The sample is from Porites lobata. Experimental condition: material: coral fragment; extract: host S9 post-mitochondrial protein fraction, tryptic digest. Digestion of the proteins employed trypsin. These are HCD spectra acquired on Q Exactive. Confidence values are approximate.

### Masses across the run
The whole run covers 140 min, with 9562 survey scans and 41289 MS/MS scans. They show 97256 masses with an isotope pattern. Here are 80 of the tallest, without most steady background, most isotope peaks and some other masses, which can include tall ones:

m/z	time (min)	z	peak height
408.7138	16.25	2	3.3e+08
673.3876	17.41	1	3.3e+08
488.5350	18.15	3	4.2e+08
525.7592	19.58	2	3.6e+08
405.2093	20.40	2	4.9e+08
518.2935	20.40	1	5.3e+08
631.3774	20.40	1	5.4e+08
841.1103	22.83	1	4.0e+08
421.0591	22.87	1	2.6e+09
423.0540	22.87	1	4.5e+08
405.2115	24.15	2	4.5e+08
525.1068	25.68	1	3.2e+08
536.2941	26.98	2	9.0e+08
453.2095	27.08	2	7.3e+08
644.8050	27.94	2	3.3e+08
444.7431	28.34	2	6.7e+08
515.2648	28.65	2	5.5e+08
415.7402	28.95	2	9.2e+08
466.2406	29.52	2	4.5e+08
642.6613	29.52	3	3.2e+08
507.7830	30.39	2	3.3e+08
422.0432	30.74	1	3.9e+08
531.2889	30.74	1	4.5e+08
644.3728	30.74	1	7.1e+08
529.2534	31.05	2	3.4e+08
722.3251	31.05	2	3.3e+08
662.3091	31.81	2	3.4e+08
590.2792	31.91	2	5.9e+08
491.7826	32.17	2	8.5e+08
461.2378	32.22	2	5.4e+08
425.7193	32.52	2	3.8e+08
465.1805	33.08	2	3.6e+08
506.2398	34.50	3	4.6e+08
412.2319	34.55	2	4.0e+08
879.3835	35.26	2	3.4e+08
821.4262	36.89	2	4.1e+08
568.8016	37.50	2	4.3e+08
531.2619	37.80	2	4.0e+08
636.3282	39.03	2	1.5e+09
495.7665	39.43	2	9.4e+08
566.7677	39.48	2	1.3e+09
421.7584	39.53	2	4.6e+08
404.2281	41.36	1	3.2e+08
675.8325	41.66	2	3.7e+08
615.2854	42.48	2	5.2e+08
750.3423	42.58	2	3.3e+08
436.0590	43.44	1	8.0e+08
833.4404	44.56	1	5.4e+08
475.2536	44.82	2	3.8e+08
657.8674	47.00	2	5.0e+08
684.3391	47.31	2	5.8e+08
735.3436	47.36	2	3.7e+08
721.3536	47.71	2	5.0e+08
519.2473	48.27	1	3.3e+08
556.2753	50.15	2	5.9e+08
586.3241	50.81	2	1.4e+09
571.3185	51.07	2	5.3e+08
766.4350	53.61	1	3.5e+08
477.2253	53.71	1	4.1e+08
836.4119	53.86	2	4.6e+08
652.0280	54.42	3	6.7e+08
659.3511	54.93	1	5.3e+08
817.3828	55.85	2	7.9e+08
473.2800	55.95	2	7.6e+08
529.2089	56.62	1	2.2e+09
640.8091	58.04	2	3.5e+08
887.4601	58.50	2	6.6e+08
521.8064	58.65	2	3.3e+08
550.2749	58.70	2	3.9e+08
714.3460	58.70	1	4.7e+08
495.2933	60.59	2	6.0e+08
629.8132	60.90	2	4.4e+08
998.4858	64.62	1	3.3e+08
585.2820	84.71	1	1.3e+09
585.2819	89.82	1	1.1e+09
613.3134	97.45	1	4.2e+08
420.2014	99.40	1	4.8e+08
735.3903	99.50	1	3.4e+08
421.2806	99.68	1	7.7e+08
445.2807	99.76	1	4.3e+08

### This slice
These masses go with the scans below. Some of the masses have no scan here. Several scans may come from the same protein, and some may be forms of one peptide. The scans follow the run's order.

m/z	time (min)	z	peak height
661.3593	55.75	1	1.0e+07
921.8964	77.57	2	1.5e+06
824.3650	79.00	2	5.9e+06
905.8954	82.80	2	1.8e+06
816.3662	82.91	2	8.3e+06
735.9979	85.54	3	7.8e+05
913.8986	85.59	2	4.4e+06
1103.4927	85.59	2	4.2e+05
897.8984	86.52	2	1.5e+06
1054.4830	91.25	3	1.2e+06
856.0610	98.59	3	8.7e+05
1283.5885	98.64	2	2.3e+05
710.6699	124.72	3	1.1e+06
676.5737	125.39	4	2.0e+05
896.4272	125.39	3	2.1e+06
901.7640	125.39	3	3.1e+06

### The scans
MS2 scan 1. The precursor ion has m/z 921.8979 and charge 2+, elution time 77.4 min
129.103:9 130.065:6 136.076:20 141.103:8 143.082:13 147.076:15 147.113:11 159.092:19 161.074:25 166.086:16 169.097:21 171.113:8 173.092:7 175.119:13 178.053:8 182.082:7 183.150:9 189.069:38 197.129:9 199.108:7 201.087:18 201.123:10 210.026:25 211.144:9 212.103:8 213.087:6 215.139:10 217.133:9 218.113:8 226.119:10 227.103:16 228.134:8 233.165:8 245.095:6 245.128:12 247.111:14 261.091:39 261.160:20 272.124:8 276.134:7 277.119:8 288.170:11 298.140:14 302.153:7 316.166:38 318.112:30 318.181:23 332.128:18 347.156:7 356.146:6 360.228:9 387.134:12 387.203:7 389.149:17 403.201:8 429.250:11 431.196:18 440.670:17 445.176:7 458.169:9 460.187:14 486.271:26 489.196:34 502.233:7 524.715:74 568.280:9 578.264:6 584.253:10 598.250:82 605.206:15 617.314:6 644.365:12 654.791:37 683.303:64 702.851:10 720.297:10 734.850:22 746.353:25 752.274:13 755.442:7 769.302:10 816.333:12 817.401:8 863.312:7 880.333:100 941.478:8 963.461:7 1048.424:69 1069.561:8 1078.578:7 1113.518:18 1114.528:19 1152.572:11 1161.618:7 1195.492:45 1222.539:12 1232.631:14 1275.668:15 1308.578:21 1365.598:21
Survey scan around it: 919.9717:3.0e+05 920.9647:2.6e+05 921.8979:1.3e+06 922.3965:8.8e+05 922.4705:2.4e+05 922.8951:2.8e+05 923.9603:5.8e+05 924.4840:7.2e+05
Fragment annotation:
* 147.076 = y2
* 218.113 = y3
* 347.156 = y4
* 963.461 = y10
* 387.134 = b3
* 458.169 = b4
* 605.206 = b5
* 752.274 = b6
* 880.333 = b7
* 1048.424 = b9
* 1195.492 = b10
* 1308.578 = b11
* 1365.598 = b12
* 460.187 = y5-H2O
* 816.333 = b7-CH4SO
* 863.312 = b7-NH3
* 272.124 = internal-EAA
* 298.140 = internal-PEA
* 302.153 = internal-LGM
* 316.166 = internal-PAF
* 318.112 = internal-GME
* 318.181 = internal-FLG
* 332.128 = internal-MEA
* 389.149 = internal-GMEA
* 429.250 = internal-PAFL
* 431.196 = internal-LGME
* 445.176 = internal-PEAM(ox)
* 486.271 = internal-PAFLG
* 617.314 = internal-PAFLGM
Top candidate: C(cam)PEAM(ox)FQPAFLGMEAAG
Reliability: 98%
Not ruled out: -
From: a variant or close relative of Actin (PLOB_00035837, A0ABN8MVY4)

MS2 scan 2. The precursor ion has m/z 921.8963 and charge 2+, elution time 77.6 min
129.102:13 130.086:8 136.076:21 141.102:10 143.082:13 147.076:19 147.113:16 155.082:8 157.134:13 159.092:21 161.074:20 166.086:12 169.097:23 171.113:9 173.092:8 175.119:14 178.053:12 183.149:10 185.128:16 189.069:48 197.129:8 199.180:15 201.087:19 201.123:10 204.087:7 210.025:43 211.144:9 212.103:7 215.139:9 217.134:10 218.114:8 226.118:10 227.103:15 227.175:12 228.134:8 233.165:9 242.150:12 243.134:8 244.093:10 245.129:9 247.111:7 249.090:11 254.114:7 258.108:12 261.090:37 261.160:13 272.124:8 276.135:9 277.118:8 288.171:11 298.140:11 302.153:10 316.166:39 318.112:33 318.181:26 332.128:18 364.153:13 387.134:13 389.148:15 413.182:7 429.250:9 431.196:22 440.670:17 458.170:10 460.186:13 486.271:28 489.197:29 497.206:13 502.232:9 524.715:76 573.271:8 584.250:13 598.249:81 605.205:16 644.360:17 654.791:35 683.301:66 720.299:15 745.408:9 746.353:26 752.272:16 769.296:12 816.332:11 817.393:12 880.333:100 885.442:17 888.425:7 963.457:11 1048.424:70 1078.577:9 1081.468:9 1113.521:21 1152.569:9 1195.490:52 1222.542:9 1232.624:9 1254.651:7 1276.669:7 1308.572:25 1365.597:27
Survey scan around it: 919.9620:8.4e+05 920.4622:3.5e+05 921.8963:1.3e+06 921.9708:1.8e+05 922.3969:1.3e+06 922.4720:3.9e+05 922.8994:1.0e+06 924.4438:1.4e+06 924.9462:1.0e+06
The same precursor as scan 1 and at about the same time. Shared peaks include scan 1's b7, b9, b10, b11, b12, y2, y3 and y10.
Fragment annotation:
* 147.076 = y2
* 218.114 = y3
* 963.457 = y10
* 387.134 = b3
* 458.170 = b4
* 605.205 = b5
* 752.272 = b6
* 880.333 = b7
* 1048.424 = b9
* 1195.490 = b10
* 1308.572 = b11
* 1365.597 = b12
* 460.186 = y5-H2O
* 816.332 = b7-CH4SO
* 254.114 = internal-EAA-H2O
* 272.124 = internal-EAA
* 298.140 = internal-PEA
* 302.153 = internal-LGM
* 316.166 = internal-PAF
* 318.112 = internal-GME
* 318.181 = internal-FLG
* 332.128 = internal-MEA
* 389.148 = internal-GMEA
* 429.250 = internal-PAFL
* 431.196 = internal-LGME
* 486.271 = internal-PAFLG
* 720.299 = internal-PEAM(ox)FQ
Top candidate: C(cam)PEAM(ox)FQPAFLGMEAAG
Reliability: 95%
Not ruled out: -
From: a variant or close relative of Actin (PLOB_00035837, A0ABN8MVY4)

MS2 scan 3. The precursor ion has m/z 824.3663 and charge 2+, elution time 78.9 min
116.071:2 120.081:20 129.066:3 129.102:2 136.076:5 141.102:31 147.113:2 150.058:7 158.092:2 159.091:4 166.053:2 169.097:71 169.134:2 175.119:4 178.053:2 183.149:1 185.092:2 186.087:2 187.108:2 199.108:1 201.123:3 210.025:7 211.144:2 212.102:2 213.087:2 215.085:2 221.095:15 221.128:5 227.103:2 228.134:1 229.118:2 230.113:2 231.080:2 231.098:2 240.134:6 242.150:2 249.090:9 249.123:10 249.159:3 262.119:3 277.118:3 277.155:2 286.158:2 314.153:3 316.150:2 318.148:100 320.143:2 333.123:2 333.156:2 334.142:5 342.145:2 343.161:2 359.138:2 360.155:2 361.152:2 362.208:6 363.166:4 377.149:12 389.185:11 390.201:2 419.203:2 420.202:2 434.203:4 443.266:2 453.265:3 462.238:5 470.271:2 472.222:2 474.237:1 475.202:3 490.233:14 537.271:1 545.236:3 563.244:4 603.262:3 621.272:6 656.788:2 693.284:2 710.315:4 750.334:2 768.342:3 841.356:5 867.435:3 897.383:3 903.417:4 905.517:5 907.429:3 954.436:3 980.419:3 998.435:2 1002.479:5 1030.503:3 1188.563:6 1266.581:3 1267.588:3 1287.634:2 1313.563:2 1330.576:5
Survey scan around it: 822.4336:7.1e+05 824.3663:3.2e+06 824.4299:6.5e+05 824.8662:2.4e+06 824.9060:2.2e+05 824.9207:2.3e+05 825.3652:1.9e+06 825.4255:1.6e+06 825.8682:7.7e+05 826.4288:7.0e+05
Fragment annotation:
* 150.058 = y1
* 221.095 = y2
* 318.148 = y3
* 389.185 = y4
* 249.090 = b2
* 377.149 = b3
* 490.233 = b4
* 621.272 = b5
* 768.342 = b6
* 897.383 = b7
* 998.435 = b8
* 1330.576 = b11
* 185.092 = b2-CH4SO
* 231.080 = b2-H2O
* 359.138 = b3-H2O
* 472.222 = b4-H2O
* 603.262 = b5-H2O
* 750.334 = b6-H2O
* 980.419 = b8-H2O
* 1266.581 = b11-CH4SO
* 1313.563 = b11-NH3
* 462.238 = a4
* 141.102 = internal-AP-CO
* 158.092 = internal-NA-CO
* 169.097 = internal-AP
* 186.087 = internal-NA
* 212.102 = internal-TQ-H2O
* 213.087 = internal-ET-H2O
* 221.128 = internal-TF-CO
* 230.113 = internal-TQ
* 231.098 = internal-ET
* 240.134 = internal-APA
* 242.150 = internal-QI
* 249.123 = internal-TF
* 262.119 = internal-FN
* 277.118 = internal-FE
* 333.156 = internal-FNA
* 363.166 = internal-TFN
* 434.203 = internal-TFNA
* 474.237 = internal-TQIM
* 120.081 = imm F
* 1267.588 = b11-CH4SO iso1
Top candidate: M(ox)TQIMFETFNAPAM
Reliability: 99%
Not ruled out: -
From: a variant or close relative of Actin (PLOB_00035837, A0ABN8MVY4)

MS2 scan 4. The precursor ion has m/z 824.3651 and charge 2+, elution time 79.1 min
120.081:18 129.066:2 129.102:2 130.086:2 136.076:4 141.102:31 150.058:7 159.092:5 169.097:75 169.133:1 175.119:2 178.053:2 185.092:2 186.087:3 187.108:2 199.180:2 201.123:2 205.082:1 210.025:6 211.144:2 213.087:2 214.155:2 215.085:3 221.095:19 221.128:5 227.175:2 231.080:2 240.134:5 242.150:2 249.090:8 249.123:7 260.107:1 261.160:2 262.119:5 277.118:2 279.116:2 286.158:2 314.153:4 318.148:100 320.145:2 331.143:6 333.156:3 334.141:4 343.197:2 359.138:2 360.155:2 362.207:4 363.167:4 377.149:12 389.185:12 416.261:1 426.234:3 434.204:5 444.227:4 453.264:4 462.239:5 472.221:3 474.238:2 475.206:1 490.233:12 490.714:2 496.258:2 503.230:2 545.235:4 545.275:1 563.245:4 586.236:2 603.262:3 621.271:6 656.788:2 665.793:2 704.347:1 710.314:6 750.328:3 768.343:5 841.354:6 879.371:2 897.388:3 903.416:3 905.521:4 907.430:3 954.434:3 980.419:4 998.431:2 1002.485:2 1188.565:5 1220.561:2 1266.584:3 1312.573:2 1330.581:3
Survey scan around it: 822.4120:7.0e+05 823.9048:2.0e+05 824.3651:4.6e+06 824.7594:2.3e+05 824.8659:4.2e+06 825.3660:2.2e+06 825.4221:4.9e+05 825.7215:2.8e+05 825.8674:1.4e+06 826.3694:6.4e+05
Same precursor as scan 3 and at about the same time. Shared peaks include that scan's b6, b7, b8, b11, y1, y2, y3 and y4.
Fragment annotation:
* 150.058 = y1
* 221.095 = y2
* 318.148 = y3
* 389.185 = y4
* 503.230 = y5
* 249.090 = b2
* 377.149 = b3
* 490.233 = b4
* 621.271 = b5
* 768.343 = b6
* 897.388 = b7
* 998.431 = b8
* 1330.581 = b11
* 185.092 = b2-CH4SO
* 231.080 = b2-H2O
* 359.138 = b3-H2O
* 426.234 = b4-CH4SO
* 472.221 = b4-H2O
* 603.262 = b5-H2O
* 704.347 = b6-CH4SO
* 750.328 = b6-H2O
* 879.371 = b7-H2O
* 980.419 = b8-H2O
* 1266.584 = b11-CH4SO
* 1312.573 = b11-H2O
* 462.239 = a4
* 141.102 = internal-AP-CO
* 169.097 = internal-AP
* 186.087 = internal-NA
* 214.155 = internal-QI-CO
* 221.128 = internal-TF-CO
* 240.134 = internal-APA
* 242.150 = internal-QI
* 249.123 = internal-TF
* 262.119 = internal-FN
* 277.118 = internal-FE
* 279.116 = internal-MF
* 333.156 = internal-FNA
* 343.197 = internal-TQI
* 363.167 = internal-TFN
* 434.204 = internal-TFNA
* 474.238 = internal-TQIM
* 120.081 = imm F
Top candidate: M(ox)TQIMFETFNAPAM
Reliability: 99%
Not ruled out: -
From: a variant or close relative of Actin (PLOB_00035837, A0ABN8MVY4)

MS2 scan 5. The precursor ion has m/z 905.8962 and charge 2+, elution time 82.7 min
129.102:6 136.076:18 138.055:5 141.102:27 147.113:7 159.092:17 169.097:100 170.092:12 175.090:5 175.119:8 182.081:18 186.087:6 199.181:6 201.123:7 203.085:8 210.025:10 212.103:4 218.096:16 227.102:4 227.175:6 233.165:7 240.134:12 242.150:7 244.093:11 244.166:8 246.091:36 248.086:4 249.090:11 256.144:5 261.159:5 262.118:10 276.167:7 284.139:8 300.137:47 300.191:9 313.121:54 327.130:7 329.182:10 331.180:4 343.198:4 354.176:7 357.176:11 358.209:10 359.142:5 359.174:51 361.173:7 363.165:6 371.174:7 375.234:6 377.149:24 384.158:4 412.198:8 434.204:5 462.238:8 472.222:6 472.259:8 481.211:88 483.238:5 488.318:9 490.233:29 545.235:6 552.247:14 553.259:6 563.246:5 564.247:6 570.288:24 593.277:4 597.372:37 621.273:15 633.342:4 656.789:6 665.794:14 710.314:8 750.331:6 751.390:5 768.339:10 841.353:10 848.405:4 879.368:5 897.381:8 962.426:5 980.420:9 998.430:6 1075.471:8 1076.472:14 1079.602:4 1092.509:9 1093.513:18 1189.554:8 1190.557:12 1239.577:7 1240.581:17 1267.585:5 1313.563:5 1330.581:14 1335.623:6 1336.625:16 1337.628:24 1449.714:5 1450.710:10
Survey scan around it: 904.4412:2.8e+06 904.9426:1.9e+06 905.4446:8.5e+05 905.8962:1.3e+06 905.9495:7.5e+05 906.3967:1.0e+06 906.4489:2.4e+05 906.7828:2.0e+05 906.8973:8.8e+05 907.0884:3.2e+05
Relative to scan 3, this peptide measures about 163.06 Da heavier. Recurring here: scan 3's b2, b3, b4, b5, b6, b7, b8 and b11. Moved by the same mass: that scan's y1 to 313.121 (y2 here), y2 to 384.158 (y3 here), y3 to 481.211 (y4 here), y4 to 552.247 (y5 here).
Fragment annotation:
* 182.081 = y1
* 313.121 = y2
* 384.158 = y3
* 481.211 = y4
* 552.247 = y5
* 249.090 = b2
* 377.149 = b3
* 490.233 = b4
* 621.273 = b5
* 768.339 = b6
* 897.381 = b7
* 998.430 = b8
* 1330.581 = b11
* 359.142 = b3-H2O
* 472.222 = b4-H2O
* 750.331 = b6-H2O
* 879.368 = b7-H2O
* 980.420 = b8-H2O
* 1313.563 = b11-NH3
* 462.238 = a4
* 593.277 = a5
* 240.134 = internal-APA
* 300.137 = internal-PAM
* 343.198 = internal-TQI
* 354.176 = internal-NAPA
* 363.165 = internal-TFN
* 371.174 = internal-APAM
* 434.204 = internal-TFNA
* 136.076 = imm Y
Top candidate: M(ox)TQIMFETFNAPAMY
Reliability: 99%
Not ruled out: -
From: a variant or close relative of Actin (PLOB_00035837, A0ABN8MVY4)

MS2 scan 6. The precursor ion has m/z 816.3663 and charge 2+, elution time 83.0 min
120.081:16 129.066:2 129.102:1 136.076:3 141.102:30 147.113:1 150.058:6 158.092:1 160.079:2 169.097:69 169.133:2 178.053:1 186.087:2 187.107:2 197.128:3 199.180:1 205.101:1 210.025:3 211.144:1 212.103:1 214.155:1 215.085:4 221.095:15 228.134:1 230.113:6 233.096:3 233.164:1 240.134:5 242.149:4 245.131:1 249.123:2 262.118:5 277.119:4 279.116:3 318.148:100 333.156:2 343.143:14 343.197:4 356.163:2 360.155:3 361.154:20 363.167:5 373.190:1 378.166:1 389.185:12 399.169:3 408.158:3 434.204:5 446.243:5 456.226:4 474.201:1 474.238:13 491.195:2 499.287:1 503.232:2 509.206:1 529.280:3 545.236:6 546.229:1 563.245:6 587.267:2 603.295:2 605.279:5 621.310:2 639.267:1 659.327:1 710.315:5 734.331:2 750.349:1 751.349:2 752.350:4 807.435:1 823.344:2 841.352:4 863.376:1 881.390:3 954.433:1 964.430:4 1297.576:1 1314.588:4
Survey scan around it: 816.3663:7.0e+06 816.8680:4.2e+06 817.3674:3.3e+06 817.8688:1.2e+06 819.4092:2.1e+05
Against scan 4, the neutral mass is about 16.00 Da lighter. Shared peaks include that scan's y1, y2, y3, y4 and y5. Moved by the same mass: scan 4's b2 to 233.096, b3 to 361.154, b4 to 474.238, b5 to 605.279, b6 to 752.350.
Fragment annotation:
* 150.058 = y1
* 221.095 = y2
* 318.148 = y3
* 389.185 = y4
* 503.232 = y5
* 751.349 = y7
* 233.096 = b2
* 361.154 = b3
* 474.238 = b4
* 605.279 = b5
* 752.350 = b6
* 881.390 = b7
* 1314.588 = b11
* 215.085 = b2-H2O
* 343.143 = b3-H2O
* 456.226 = b4-H2O
* 587.267 = b5-H2O
* 734.331 = b6-H2O
* 863.376 = b7-H2O
* 964.430 = b8-H2O
* 205.101 = a2
* 333.156 = a3
* 446.243 = a4
* 141.102 = internal-AP-CO
* 158.092 = internal-NA-CO
* 169.097 = internal-AP
* 186.087 = internal-NA
* 212.103 = internal-TQ-H2O
* 214.155 = internal-QI-CO
* 230.113 = internal-TQ
* 240.134 = internal-APA
* 242.149 = internal-QI
* 245.131 = internal-IM
* 249.123 = internal-TF
* 262.118 = internal-FN
* 277.119 = internal-FE
* 279.116 = internal-MF
* 343.197 = internal-TQI
* 360.155 = internal-FET-H2O
* 363.167 = internal-TFN
* 373.190 = internal-QIM
* 378.166 = internal-FET
* 408.158 = internal-MFE
* 434.204 = internal-TFNA
* 509.206 = internal-MFET
* 120.081 = imm F
Top candidate: MTQIMFETFNAPAM
Reliability: 99%
Not ruled out: -
From: a variant or close relative of Actin (PLOB_00035837, A0ABN8MVY4)

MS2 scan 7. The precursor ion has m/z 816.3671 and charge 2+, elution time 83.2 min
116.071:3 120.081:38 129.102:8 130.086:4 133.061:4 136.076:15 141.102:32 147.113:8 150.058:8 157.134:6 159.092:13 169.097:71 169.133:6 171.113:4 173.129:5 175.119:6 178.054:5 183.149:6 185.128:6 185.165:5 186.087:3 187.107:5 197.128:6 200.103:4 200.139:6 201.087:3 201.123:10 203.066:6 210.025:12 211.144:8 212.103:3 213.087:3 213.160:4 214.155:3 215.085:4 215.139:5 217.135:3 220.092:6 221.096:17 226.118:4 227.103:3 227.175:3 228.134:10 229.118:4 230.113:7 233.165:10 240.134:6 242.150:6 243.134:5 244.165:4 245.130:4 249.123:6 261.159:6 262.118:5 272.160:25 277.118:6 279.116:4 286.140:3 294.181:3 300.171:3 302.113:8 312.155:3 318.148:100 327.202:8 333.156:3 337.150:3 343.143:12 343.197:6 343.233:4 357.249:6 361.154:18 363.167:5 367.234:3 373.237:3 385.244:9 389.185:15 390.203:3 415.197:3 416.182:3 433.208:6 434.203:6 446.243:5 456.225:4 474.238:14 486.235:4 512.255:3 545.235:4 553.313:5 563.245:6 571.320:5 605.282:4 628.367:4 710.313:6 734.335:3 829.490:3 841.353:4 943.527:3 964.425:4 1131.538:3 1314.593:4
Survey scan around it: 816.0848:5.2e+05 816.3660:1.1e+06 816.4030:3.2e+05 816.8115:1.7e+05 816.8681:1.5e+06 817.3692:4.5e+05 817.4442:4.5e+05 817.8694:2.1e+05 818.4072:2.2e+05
The same precursor as scan 6 and at about the same time. Recurring here: that scan's b3, b4, b5, b11, y1, y2, y3 and y4.
Fragment annotation:
* 150.058 = y1
* 221.096 = y2
* 318.148 = y3
* 389.185 = y4
* 361.154 = b3
* 474.238 = b4
* 605.282 = b5
* 1314.593 = b11
* 215.085 = b2-H2O
* 343.143 = b3-H2O
* 456.225 = b4-H2O
* 734.335 = b6-H2O
* 964.425 = b8-H2O
* 333.156 = a3
* 446.243 = a4
* 240.134 = internal-APA
* 343.197 = internal-TQI
* 363.167 = internal-TFN
* 434.203 = internal-TFNA
* 120.081 = imm F
Top candidate: MTQIMFETFNAPAM
Reliability: 99%
Not ruled out: -
From: a variant or close relative of Actin (PLOB_00035837, A0ABN8MVY4)

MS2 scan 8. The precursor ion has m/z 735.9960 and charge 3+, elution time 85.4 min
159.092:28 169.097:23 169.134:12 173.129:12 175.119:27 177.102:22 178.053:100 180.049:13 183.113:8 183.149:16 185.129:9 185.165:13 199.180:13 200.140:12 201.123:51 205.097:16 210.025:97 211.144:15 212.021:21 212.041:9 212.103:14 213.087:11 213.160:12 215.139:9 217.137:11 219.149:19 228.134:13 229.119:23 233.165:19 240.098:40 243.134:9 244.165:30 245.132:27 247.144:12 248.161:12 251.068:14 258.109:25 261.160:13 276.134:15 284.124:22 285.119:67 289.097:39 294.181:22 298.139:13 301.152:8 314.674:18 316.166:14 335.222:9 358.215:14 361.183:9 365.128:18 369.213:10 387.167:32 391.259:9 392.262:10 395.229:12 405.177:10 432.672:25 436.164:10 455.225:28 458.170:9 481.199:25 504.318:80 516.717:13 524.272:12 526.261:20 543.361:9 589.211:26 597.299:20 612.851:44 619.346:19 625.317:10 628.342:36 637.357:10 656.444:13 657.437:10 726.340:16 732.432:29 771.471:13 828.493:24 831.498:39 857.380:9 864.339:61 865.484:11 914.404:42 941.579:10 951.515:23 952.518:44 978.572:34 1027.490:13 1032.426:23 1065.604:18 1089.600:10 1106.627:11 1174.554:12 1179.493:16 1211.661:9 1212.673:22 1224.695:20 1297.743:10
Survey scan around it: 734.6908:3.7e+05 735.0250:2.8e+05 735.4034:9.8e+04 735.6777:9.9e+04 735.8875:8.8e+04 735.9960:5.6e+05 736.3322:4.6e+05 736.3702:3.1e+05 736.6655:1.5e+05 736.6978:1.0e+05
Fragment annotation:
* 285.119 = y2
* 455.225 = y4
* 526.261 = y5
* 597.299 = y6
* 726.340 = y7
* 857.380 = y8
* 914.404 = y9
* 1027.490 = y10
* 1174.554 = y11
* 458.170 = b4
* 589.211 = b5
* 864.339 = b7
* 1032.426 = b9
* 1179.493 = b10
Top candidate: C(cam)PEAMFQPAFLGMEAAGIHE
Reliability: 99%
Not ruled out: -
From: a variant or close relative of Actin (PLOB_00035837, A0ABN8MVY4)

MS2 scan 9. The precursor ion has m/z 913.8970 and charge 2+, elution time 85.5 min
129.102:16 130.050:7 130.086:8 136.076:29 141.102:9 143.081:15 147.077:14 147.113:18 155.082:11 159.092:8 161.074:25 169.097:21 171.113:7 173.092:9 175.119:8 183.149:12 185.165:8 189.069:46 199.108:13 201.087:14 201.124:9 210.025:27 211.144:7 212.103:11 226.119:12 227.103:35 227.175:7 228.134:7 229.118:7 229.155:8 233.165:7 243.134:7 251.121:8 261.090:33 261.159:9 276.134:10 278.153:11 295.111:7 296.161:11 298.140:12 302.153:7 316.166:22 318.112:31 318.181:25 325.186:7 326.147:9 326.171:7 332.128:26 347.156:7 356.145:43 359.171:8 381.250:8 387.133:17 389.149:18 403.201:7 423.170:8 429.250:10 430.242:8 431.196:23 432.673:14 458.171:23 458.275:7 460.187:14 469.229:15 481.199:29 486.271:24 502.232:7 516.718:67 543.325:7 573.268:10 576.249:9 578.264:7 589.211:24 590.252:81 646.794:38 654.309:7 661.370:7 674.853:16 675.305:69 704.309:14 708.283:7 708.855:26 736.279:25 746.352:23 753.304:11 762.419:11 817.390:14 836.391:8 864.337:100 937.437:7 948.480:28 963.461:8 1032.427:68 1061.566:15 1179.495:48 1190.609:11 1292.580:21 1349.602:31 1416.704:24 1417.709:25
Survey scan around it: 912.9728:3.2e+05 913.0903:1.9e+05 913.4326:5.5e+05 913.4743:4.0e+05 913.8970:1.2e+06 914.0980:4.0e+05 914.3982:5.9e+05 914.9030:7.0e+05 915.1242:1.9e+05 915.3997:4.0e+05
Relative to scan 2, the neutral mass is about 16.00 Da lighter. Shared peaks include that scan's b3, b4, y2 and y10. Shifted by that mass: that scan's b5 to 589.211, b6 to 736.279, b7 to 864.337, b9 to 1032.427, b10 to 1179.495.
Fragment annotation:
* 147.077 = y2
* 347.156 = y4
* 963.461 = y10
* 387.133 = b3
* 458.171 = b4
* 589.211 = b5
* 736.279 = b6
* 864.337 = b7
* 1032.427 = b9
* 1179.495 = b10
* 1292.580 = b11
* 1349.602 = b12
* 460.187 = y5-H2O
* 708.283 = a6
* 298.140 = internal-PEA
* 302.153 = internal-LGM
* 316.166 = internal-PAF
* 318.112 = internal-GME
* 318.181 = internal-FLG
* 332.128 = internal-EAM
* 389.149 = internal-GMEA
* 429.250 = internal-PAFL
* 431.196 = internal-LGME
* 486.271 = internal-PAFLG
* 576.249 = internal-PEAMF
* 704.309 = internal-PEAMFQ
Top candidate: C(cam)PEAMFQPAFLGMEAAG
Reliability: 95%
Not ruled out: -
From: a variant or close relative of Actin (PLOB_00035837, A0ABN8MVY4)

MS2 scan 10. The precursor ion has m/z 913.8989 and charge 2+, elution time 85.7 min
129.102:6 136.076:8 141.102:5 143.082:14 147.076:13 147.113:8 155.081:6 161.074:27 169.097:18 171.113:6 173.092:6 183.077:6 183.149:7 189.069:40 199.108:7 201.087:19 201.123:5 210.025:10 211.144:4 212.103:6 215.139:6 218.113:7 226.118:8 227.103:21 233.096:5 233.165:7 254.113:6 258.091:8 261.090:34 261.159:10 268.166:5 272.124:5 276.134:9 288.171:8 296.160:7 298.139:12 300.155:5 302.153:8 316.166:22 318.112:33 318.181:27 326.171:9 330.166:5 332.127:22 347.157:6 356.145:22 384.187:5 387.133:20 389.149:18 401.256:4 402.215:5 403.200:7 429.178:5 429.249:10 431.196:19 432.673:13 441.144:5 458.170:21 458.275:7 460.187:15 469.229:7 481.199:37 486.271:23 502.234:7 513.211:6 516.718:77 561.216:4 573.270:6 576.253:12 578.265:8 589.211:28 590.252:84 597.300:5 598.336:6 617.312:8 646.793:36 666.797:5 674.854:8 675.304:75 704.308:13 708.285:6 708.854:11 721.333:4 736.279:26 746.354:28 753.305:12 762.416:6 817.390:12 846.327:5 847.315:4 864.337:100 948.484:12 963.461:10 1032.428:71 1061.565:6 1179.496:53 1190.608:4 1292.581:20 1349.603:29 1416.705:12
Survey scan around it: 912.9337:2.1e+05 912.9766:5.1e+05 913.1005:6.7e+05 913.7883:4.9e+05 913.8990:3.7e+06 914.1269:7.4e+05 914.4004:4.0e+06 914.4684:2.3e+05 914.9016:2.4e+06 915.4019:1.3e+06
The same precursor as scan 9 and at about the same time. Recurring here: scan 9's b7, b9, b10, b11, b12, y2, y4 and y10.
Fragment annotation:
* 147.076 = y2
* 218.113 = y3
* 347.157 = y4
* 963.461 = y10
* 258.091 = b2
* 387.133 = b3
* 458.170 = b4
* 589.211 = b5
* 736.279 = b6
* 864.337 = b7
* 1032.428 = b9
* 1179.496 = b10
* 1292.581 = b11
* 1349.603 = b12
* 460.187 = y5-H2O
* 846.327 = b7-H2O
* 847.315 = b7-NH3
* 561.216 = a5
* 708.285 = a6
* 254.113 = internal-EAA-H2O
* 272.124 = internal-EAA
* 298.139 = internal-PEA
* 302.153 = internal-LGM
* 316.166 = internal-PAF
* 318.112 = internal-GME
* 318.181 = internal-FLG
* 332.127 = internal-EAM
* 389.149 = internal-GMEA
* 429.178 = internal-PEAM
* 429.249 = internal-PAFL
* 431.196 = internal-LGME
* 486.271 = internal-PAFLG
* 576.253 = internal-PEAMF
* 617.312 = internal-PAFLGM
* 704.308 = internal-PEAMFQ
Top candidate: C(cam)PEAMFQPAFLGMEAAG
Reliability: 98%
Not ruled out: -
From: a variant or close relative of Actin (PLOB_00035837, A0ABN8MVY4)

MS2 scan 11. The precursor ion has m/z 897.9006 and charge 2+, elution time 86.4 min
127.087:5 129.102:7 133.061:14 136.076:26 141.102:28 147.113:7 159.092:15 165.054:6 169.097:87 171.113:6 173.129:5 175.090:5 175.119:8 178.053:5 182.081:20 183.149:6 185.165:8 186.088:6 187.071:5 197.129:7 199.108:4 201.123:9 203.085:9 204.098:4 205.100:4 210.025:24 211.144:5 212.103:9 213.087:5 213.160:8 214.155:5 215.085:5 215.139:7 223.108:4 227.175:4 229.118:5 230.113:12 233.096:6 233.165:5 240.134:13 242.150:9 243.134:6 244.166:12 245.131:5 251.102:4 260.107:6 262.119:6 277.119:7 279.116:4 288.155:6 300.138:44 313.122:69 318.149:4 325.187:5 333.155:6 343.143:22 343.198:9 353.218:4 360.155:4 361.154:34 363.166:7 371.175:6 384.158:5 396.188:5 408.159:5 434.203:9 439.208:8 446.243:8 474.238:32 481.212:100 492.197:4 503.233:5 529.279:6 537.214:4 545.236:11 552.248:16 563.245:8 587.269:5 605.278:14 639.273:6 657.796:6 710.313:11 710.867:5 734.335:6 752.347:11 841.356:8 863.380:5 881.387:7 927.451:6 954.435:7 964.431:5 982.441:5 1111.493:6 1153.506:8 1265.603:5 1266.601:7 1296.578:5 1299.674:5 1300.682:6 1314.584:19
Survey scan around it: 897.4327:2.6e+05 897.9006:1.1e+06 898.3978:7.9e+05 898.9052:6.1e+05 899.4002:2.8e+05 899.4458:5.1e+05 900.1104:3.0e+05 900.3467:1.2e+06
Against scan 5, the neutral mass is about 15.99 Da lighter. Shared peaks include that scan's y1, y2, y3, y4 and y5. Shifted by that mass: scan 5's b2 to 233.096, b3 to 361.154, b4 to 474.238, b5 to 605.278, b6 to 752.347.
Fragment annotation:
* 182.081 = y1
* 313.122 = y2
* 384.158 = y3
* 481.212 = y4
* 552.248 = y5
* 233.096 = b2
* 361.154 = b3
* 474.238 = b4
* 605.278 = b5
* 752.347 = b6
* 881.387 = b7
* 982.441 = b8
* 1314.584 = b11
* 215.085 = b2-H2O
* 343.143 = b3-H2O
* 587.269 = b5-H2O
* 734.335 = b6-H2O
* 863.380 = b7-H2O
* 964.431 = b8-H2O
* 1111.493 = b9-H2O
* 1296.578 = b11-H2O
* 205.100 = a2
* 333.155 = a3
* 446.243 = a4
* 954.435 = a8
* 240.134 = internal-APA
* 300.138 = internal-PAM
* 325.187 = internal-TQI-H2O
* 343.198 = internal-TQI
* 363.166 = internal-TFN
* 371.175 = internal-APAM
* 408.159 = internal-MFE
* 434.203 = internal-TFNA
* 136.076 = imm Y
Top candidate: MTQIMFETFNAPAMY
Reliability: 99%
Not ruled out: -
From: a variant or close relative of Actin (PLOB_00035837, A0ABN8MVY4)

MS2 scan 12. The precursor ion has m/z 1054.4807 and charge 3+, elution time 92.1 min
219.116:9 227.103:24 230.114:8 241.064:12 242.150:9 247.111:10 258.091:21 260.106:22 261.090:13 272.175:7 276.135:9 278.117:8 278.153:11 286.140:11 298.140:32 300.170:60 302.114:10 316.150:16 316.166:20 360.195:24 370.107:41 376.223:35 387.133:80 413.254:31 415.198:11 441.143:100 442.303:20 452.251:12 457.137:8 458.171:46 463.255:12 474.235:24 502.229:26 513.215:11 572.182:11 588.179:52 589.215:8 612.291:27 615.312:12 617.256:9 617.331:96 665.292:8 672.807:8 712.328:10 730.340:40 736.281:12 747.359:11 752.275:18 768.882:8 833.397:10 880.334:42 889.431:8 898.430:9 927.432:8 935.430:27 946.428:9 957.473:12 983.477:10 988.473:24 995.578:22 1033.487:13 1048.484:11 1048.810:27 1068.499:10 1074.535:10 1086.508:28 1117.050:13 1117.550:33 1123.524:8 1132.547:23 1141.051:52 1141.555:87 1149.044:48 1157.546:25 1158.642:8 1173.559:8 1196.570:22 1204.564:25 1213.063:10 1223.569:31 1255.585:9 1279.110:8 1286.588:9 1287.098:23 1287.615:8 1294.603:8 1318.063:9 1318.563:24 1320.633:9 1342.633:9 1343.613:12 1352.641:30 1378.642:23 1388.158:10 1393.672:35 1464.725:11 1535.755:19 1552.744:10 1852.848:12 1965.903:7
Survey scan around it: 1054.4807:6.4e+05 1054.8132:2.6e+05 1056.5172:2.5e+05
Fragment annotation:
* 278.153 = y2
* 957.473 = y8
* 1086.508 = y9
* 1223.569 = y10
* 612.291 = y10++
* 1393.672 = y12
* 1464.725 = y13
* 1535.755 = y14
* 898.430 = y16++
* 1852.848 = y17
* 983.477 = y18++
* 1141.051 = y21++
* 258.091 = b2
* 387.133 = b3
* 458.171 = b4
* 752.275 = b6
* 880.334 = b7
* 1068.499 = y9-H2O
* 1132.547 = y21-NH3++
* 1196.570 = y22-NH3++
* 1343.613 = y24-NH3++
* 1378.642 = y25-H2O++
* 1048.484 = p-NH3+++
* 242.150 = internal-AGI
* 298.140 = internal-PEA
* 316.166 = internal-PAF
* 1048.810 = p-NH3+++ iso1
* 1141.555 = y21++ iso1
Top candidate: C(cam)PEAM(ox)FQPAFLGMEAAGIHETTYNSIMK selected as M+1
Reliability: 85%
Not ruled out: -
From: a variant or close relative of Actin (PLOB_00035837, A0ABN8MVY4)

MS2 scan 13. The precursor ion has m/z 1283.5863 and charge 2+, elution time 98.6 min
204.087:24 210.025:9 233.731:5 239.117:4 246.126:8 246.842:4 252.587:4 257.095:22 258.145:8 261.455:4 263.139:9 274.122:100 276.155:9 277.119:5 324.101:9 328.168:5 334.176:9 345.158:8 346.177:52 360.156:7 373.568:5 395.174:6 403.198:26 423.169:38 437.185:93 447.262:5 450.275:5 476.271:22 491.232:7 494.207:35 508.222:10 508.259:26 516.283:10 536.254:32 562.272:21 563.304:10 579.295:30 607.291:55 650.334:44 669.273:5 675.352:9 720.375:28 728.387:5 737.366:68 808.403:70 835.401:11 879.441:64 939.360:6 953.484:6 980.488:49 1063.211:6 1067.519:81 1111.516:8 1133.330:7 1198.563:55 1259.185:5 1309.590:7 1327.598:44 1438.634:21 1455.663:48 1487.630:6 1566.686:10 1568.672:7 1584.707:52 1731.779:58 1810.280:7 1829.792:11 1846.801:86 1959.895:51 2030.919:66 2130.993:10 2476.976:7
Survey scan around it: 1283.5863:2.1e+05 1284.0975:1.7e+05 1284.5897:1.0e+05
Fragment annotation:
* 276.155 = y2
* 476.271 = y4
* 563.304 = y5
* 650.334 = y6
* 737.366 = y7
* 808.403 = y8
* 879.441 = y9
* 980.488 = y10
* 1067.519 = y11
* 1198.563 = y12
* 1327.598 = y13
* 1455.663 = y14
* 1584.707 = y15
* 1731.779 = y16
* 1846.801 = y17
* 1959.895 = y18
* 2030.919 = y19
* 274.122 = b2
* 437.185 = b3
* 536.254 = b4
* 607.291 = b5
* 720.375 = b6
* 835.401 = b7
* 1111.516 = b9
* 1829.792 = b16
* 258.145 = y2-H2O
* 1309.590 = y13-H2O
* 1438.634 = y14-NH3
* 1566.686 = y15-H2O
* 1568.672 = b13-H2O
* 246.126 = a2
* 508.259 = a4
* 579.295 = a5
* 263.139 = internal-YV
* 277.119 = internal-FE
* 324.101 = internal-C(cam)Y
* 334.176 = internal-YVA
* 423.169 = internal-C(cam)YV
* 447.262 = internal-YVAL
* 494.207 = internal-C(cam)YVA
Top candidate: LC(cam)YVALDFEQEMSTAASSSSLEK
Reliability: 90%
Not ruled out: -
From: a variant or close relative of Actin (PLOB_00035837, A0ABN8MVY4)

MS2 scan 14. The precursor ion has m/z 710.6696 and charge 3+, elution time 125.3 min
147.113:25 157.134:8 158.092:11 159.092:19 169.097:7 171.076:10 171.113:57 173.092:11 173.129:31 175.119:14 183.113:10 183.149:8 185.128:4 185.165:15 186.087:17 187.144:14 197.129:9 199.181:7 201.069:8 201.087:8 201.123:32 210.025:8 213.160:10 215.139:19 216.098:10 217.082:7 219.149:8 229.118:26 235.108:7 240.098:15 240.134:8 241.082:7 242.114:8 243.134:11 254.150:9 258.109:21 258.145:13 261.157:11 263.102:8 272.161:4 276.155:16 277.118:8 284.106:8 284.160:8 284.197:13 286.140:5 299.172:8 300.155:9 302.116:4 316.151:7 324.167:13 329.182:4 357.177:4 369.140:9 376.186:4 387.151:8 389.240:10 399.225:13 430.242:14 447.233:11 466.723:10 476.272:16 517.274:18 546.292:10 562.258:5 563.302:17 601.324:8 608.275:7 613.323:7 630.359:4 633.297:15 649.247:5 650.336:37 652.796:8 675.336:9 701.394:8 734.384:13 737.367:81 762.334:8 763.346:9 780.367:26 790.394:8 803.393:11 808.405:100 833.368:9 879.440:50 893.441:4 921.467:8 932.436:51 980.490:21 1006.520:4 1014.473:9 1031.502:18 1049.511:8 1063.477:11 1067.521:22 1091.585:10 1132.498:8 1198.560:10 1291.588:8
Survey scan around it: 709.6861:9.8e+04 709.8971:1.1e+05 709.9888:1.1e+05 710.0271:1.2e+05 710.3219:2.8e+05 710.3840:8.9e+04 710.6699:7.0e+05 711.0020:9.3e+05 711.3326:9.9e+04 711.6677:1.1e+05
Relative to scan 13, this peptide measures about 436.17 Da lighter. Shared peaks include that scan's y5, y6, y7, y8, y9, y10, y11 and y12. Moved by the same mass: that scan's b6 to 284.197 (b3 here), b7 to 399.225 (b4 here), b9 to 675.336 (b6 here).
Fragment annotation:
* 147.113 = y1
* 276.155 = y2
* 389.240 = y3
* 476.272 = y4
* 563.302 = y5
* 650.336 = y6
* 737.367 = y7
* 808.405 = y8
* 879.440 = y9
* 980.490 = y10
* 1067.521 = y11
* 1198.560 = y12
* 171.113 = b2
* 284.197 = b3
* 399.225 = b4
* 546.292 = b5
* 675.336 = b6
* 803.393 = b7
* 932.436 = b8
* 1063.477 = b9
* 258.145 = y2-H2O
* 790.394 = y8-H2O
* 1049.511 = y11-H2O
* 1132.498 = b10-H2O
* 157.134 = internal-AL-CO
* 173.092 = internal-TA
* 173.129 = internal-SL-CO
* 183.113 = internal-SL-H2O
* 185.128 = internal-AL
* 201.123 = internal-SL
* 215.139 = internal-LE-CO
* 229.118 = internal-LD
* 235.108 = internal-DF-CO
* 240.098 = internal-EQ-H2O
* 243.134 = internal-LE
* 258.109 = internal-EQ
* 263.102 = internal-DF
* 277.118 = internal-FE
* 300.155 = internal-ALD
* 369.140 = internal-EQE-H2O
* 376.186 = internal-LDF
* 387.151 = internal-EQE
Top candidate: VALDFEQEMSTAASSSSLEK
Reliability: 99%
Not ruled out: -
From: a variant or close relative of Actin (PLOB_00035837, A0ABN8MVY4)

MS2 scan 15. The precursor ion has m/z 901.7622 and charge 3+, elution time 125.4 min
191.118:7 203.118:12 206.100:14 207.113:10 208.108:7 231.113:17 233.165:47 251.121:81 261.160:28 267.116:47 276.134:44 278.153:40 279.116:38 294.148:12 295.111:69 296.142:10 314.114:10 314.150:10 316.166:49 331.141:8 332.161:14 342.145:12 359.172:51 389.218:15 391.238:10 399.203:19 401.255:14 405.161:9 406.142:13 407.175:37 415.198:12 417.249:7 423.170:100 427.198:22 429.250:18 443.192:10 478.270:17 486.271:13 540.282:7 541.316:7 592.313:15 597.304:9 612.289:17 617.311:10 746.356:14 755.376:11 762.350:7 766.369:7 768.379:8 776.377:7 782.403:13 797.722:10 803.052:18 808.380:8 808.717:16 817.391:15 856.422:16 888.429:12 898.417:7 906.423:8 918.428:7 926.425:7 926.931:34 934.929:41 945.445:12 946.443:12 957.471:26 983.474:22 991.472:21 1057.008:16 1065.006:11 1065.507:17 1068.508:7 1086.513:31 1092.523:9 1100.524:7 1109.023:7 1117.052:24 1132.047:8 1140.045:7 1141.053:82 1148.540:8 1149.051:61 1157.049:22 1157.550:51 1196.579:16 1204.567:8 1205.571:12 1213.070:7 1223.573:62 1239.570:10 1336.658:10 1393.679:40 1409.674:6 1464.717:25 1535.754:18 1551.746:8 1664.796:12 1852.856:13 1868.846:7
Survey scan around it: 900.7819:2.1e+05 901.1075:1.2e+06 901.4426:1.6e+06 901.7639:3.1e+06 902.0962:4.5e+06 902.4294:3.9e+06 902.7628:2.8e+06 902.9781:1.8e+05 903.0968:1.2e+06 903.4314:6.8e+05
Fragment annotation:
* 278.153 = y2
* 391.238 = y3
* 478.270 = y4
* 592.313 = y5
* 755.376 = y6
* 856.422 = y7
* 957.471 = y8
* 1086.513 = y9
* 1223.573 = y10
* 612.289 = y10++
* 1336.658 = y11
* 1393.679 = y12
* 1464.717 = y13
* 1535.754 = y14
* 768.379 = y14++
* 1664.796 = y15
* 898.417 = y16++
* 1852.856 = y17
* 926.931 = y17++
* 983.474 = y18++
* 1057.008 = y19++
* 1092.523 = y20++
* 1141.053 = y21++
* 295.111 = b2
* 423.170 = b3
* 1068.508 = y9-H2O
* 1205.571 = y10-H2O
* 1132.047 = y21-H2O++
* 1196.579 = y22-NH3++
* 231.113 = b2-CH4SO
* 359.172 = b3-CH4SO
* 405.161 = b3-H2O
* 406.142 = b3-NH3
* 1204.567 = b22-H2O++
* 267.116 = a2
* 233.165 = internal-FL-CO
* 261.160 = internal-FL
* 276.134 = internal-FQ
* 316.166 = internal-PAF
* 332.161 = internal-SIM
* 389.218 = internal-AFLG
* 429.250 = internal-PAFL
* 486.271 = internal-PAFLG
* 617.311 = internal-PAFLGM
Top candidate: M(ox)FQPAFLGMEAAGIHETTYNSIMK
Reliability: 90%
Not ruled out: MFQP(ox)AFLGMEAAGIHETTYNSIMK, probability 5%
Localization is not certain.
From: a variant or close relative of Actin (PLOB_00035837, A0ABN8MVY4)

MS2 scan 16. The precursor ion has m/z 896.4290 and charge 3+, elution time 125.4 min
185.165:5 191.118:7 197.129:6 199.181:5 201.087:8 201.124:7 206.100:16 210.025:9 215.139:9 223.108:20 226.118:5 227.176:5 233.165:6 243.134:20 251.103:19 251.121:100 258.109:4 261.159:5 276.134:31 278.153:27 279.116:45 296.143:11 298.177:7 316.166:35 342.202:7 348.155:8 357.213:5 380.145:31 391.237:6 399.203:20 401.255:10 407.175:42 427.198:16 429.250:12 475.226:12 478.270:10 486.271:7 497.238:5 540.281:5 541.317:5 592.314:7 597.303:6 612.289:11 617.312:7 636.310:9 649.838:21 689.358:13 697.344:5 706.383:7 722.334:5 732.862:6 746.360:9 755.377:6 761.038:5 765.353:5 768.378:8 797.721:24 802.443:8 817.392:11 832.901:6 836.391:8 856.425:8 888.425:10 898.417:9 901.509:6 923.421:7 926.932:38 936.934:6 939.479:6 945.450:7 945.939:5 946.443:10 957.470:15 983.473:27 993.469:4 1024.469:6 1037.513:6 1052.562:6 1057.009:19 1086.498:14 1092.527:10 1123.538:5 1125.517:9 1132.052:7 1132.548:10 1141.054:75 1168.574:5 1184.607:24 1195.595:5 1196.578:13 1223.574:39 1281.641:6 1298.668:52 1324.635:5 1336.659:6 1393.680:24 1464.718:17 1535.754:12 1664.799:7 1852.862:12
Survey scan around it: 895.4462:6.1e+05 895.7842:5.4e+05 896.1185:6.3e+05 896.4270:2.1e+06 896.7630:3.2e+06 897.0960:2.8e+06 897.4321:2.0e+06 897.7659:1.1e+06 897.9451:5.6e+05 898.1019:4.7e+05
Against scan 15, the neutral mass is about 16.00 Da lighter. The peaks in common include scan 15's y15, y16++, y17, y17++, y18++, y19++, y20++ and y21++. Moved by the same mass: scan 15's b2 to 279.116, b3 to 407.175.
Fragment annotation:
* 278.153 = y2
* 391.237 = y3
* 478.270 = y4
* 592.314 = y5
* 755.377 = y6
* 856.425 = y7
* 957.470 = y8
* 612.289 = y10++
* 1336.659 = y11
* 1393.680 = y12
* 697.344 = y12++
* 732.862 = y13++
* 1535.754 = y14
* 768.378 = y14++
* 1664.799 = y15
* 832.901 = y15++
* 898.417 = y16++
* 1852.862 = y17
* 926.932 = y17++
* 983.473 = y18++
* 1057.009 = y19++
* 1092.527 = y20++
* 1141.054 = y21++
* 761.038 = y21+++
* 279.116 = b2
* 407.175 = b3
* 722.334 = b6
* 1132.052 = y21-H2O++
* 1132.548 = y21-NH3++
* 251.121 = a2
* 201.087 = internal-EA
* 201.124 = internal-SI
* 226.118 = internal-QP
* 233.165 = internal-FL-CO
* 261.159 = internal-FL
* 276.134 = internal-FQ
* 316.166 = internal-PAF
* 429.250 = internal-PAFL
* 486.271 = internal-PAFLG
* 617.312 = internal-PAFLGM
Top candidate: MFQPAFLGMEAAGIHETTYNSIMK
Reliability: 99%
Not ruled out: -
From: a variant or close relative of Actin (PLOB_00035837, A0ABN8MVY4)

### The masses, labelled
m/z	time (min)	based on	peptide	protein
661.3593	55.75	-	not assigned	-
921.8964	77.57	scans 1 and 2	C(cam)PEAM(ox)FQPAFLGMEAAG	a variant or close relative of Actin (A0ABN8MVY4)
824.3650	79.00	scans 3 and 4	M(ox)TQIMFETFNAPAM	a variant or close relative of Actin (A0ABN8MVY4)
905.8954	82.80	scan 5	M(ox)TQIMFETFNAPAMY	a variant or close relative of Actin (A0ABN8MVY4)
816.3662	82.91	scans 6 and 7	MTQIMFETFNAPAM	a variant or close relative of Actin (A0ABN8MVY4)
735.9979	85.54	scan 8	C(cam)PEAMFQPAFLGMEAAGIHE	a variant or close relative of Actin (A0ABN8MVY4)
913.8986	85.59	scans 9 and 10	C(cam)PEAMFQPAFLGMEAAG	a variant or close relative of Actin (A0ABN8MVY4)
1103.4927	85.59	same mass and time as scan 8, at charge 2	C(cam)PEAMFQPAFLGMEAAGIHE	a variant or close relative of Actin (A0ABN8MVY4)
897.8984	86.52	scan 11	MTQIMFETFNAPAMY	a variant or close relative of Actin (A0ABN8MVY4)
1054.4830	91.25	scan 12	C(cam)PEAM(ox)FQPAFLGMEAAGIHETTYNSIMK selected as M+1	a variant or close relative of Actin (A0ABN8MVY4)
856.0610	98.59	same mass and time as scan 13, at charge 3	LC(cam)YVALDFEQEMSTAASSSSLEK	a variant or close relative of Actin (A0ABN8MVY4)
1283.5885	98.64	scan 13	LC(cam)YVALDFEQEMSTAASSSSLEK	a variant or close relative of Actin (A0ABN8MVY4)
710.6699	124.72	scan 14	VALDFEQEMSTAASSSSLEK	a variant or close relative of Actin (A0ABN8MVY4)
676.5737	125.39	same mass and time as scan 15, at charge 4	M(ox)FQPAFLGMEAAGIHETTYNSIMK (site uncertain)	a variant or close relative of Actin (A0ABN8MVY4)
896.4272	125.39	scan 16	MFQPAFLGMEAAGIHETTYNSIMK	a variant or close relative of Actin (A0ABN8MVY4)
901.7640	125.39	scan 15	M(ox)FQPAFLGMEAAGIHETTYNSIMK (site uncertain)	a variant or close relative of Actin (A0ABN8MVY4)

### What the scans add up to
- Scans 1, 2, 3, 4, 5, 6, 7, 8, 9, 10, 11, 12, 13, 14, 15 and 16: 8 peptides of Actin (PLOB_00035837, A0ABN8MVY4) or of its close relatives.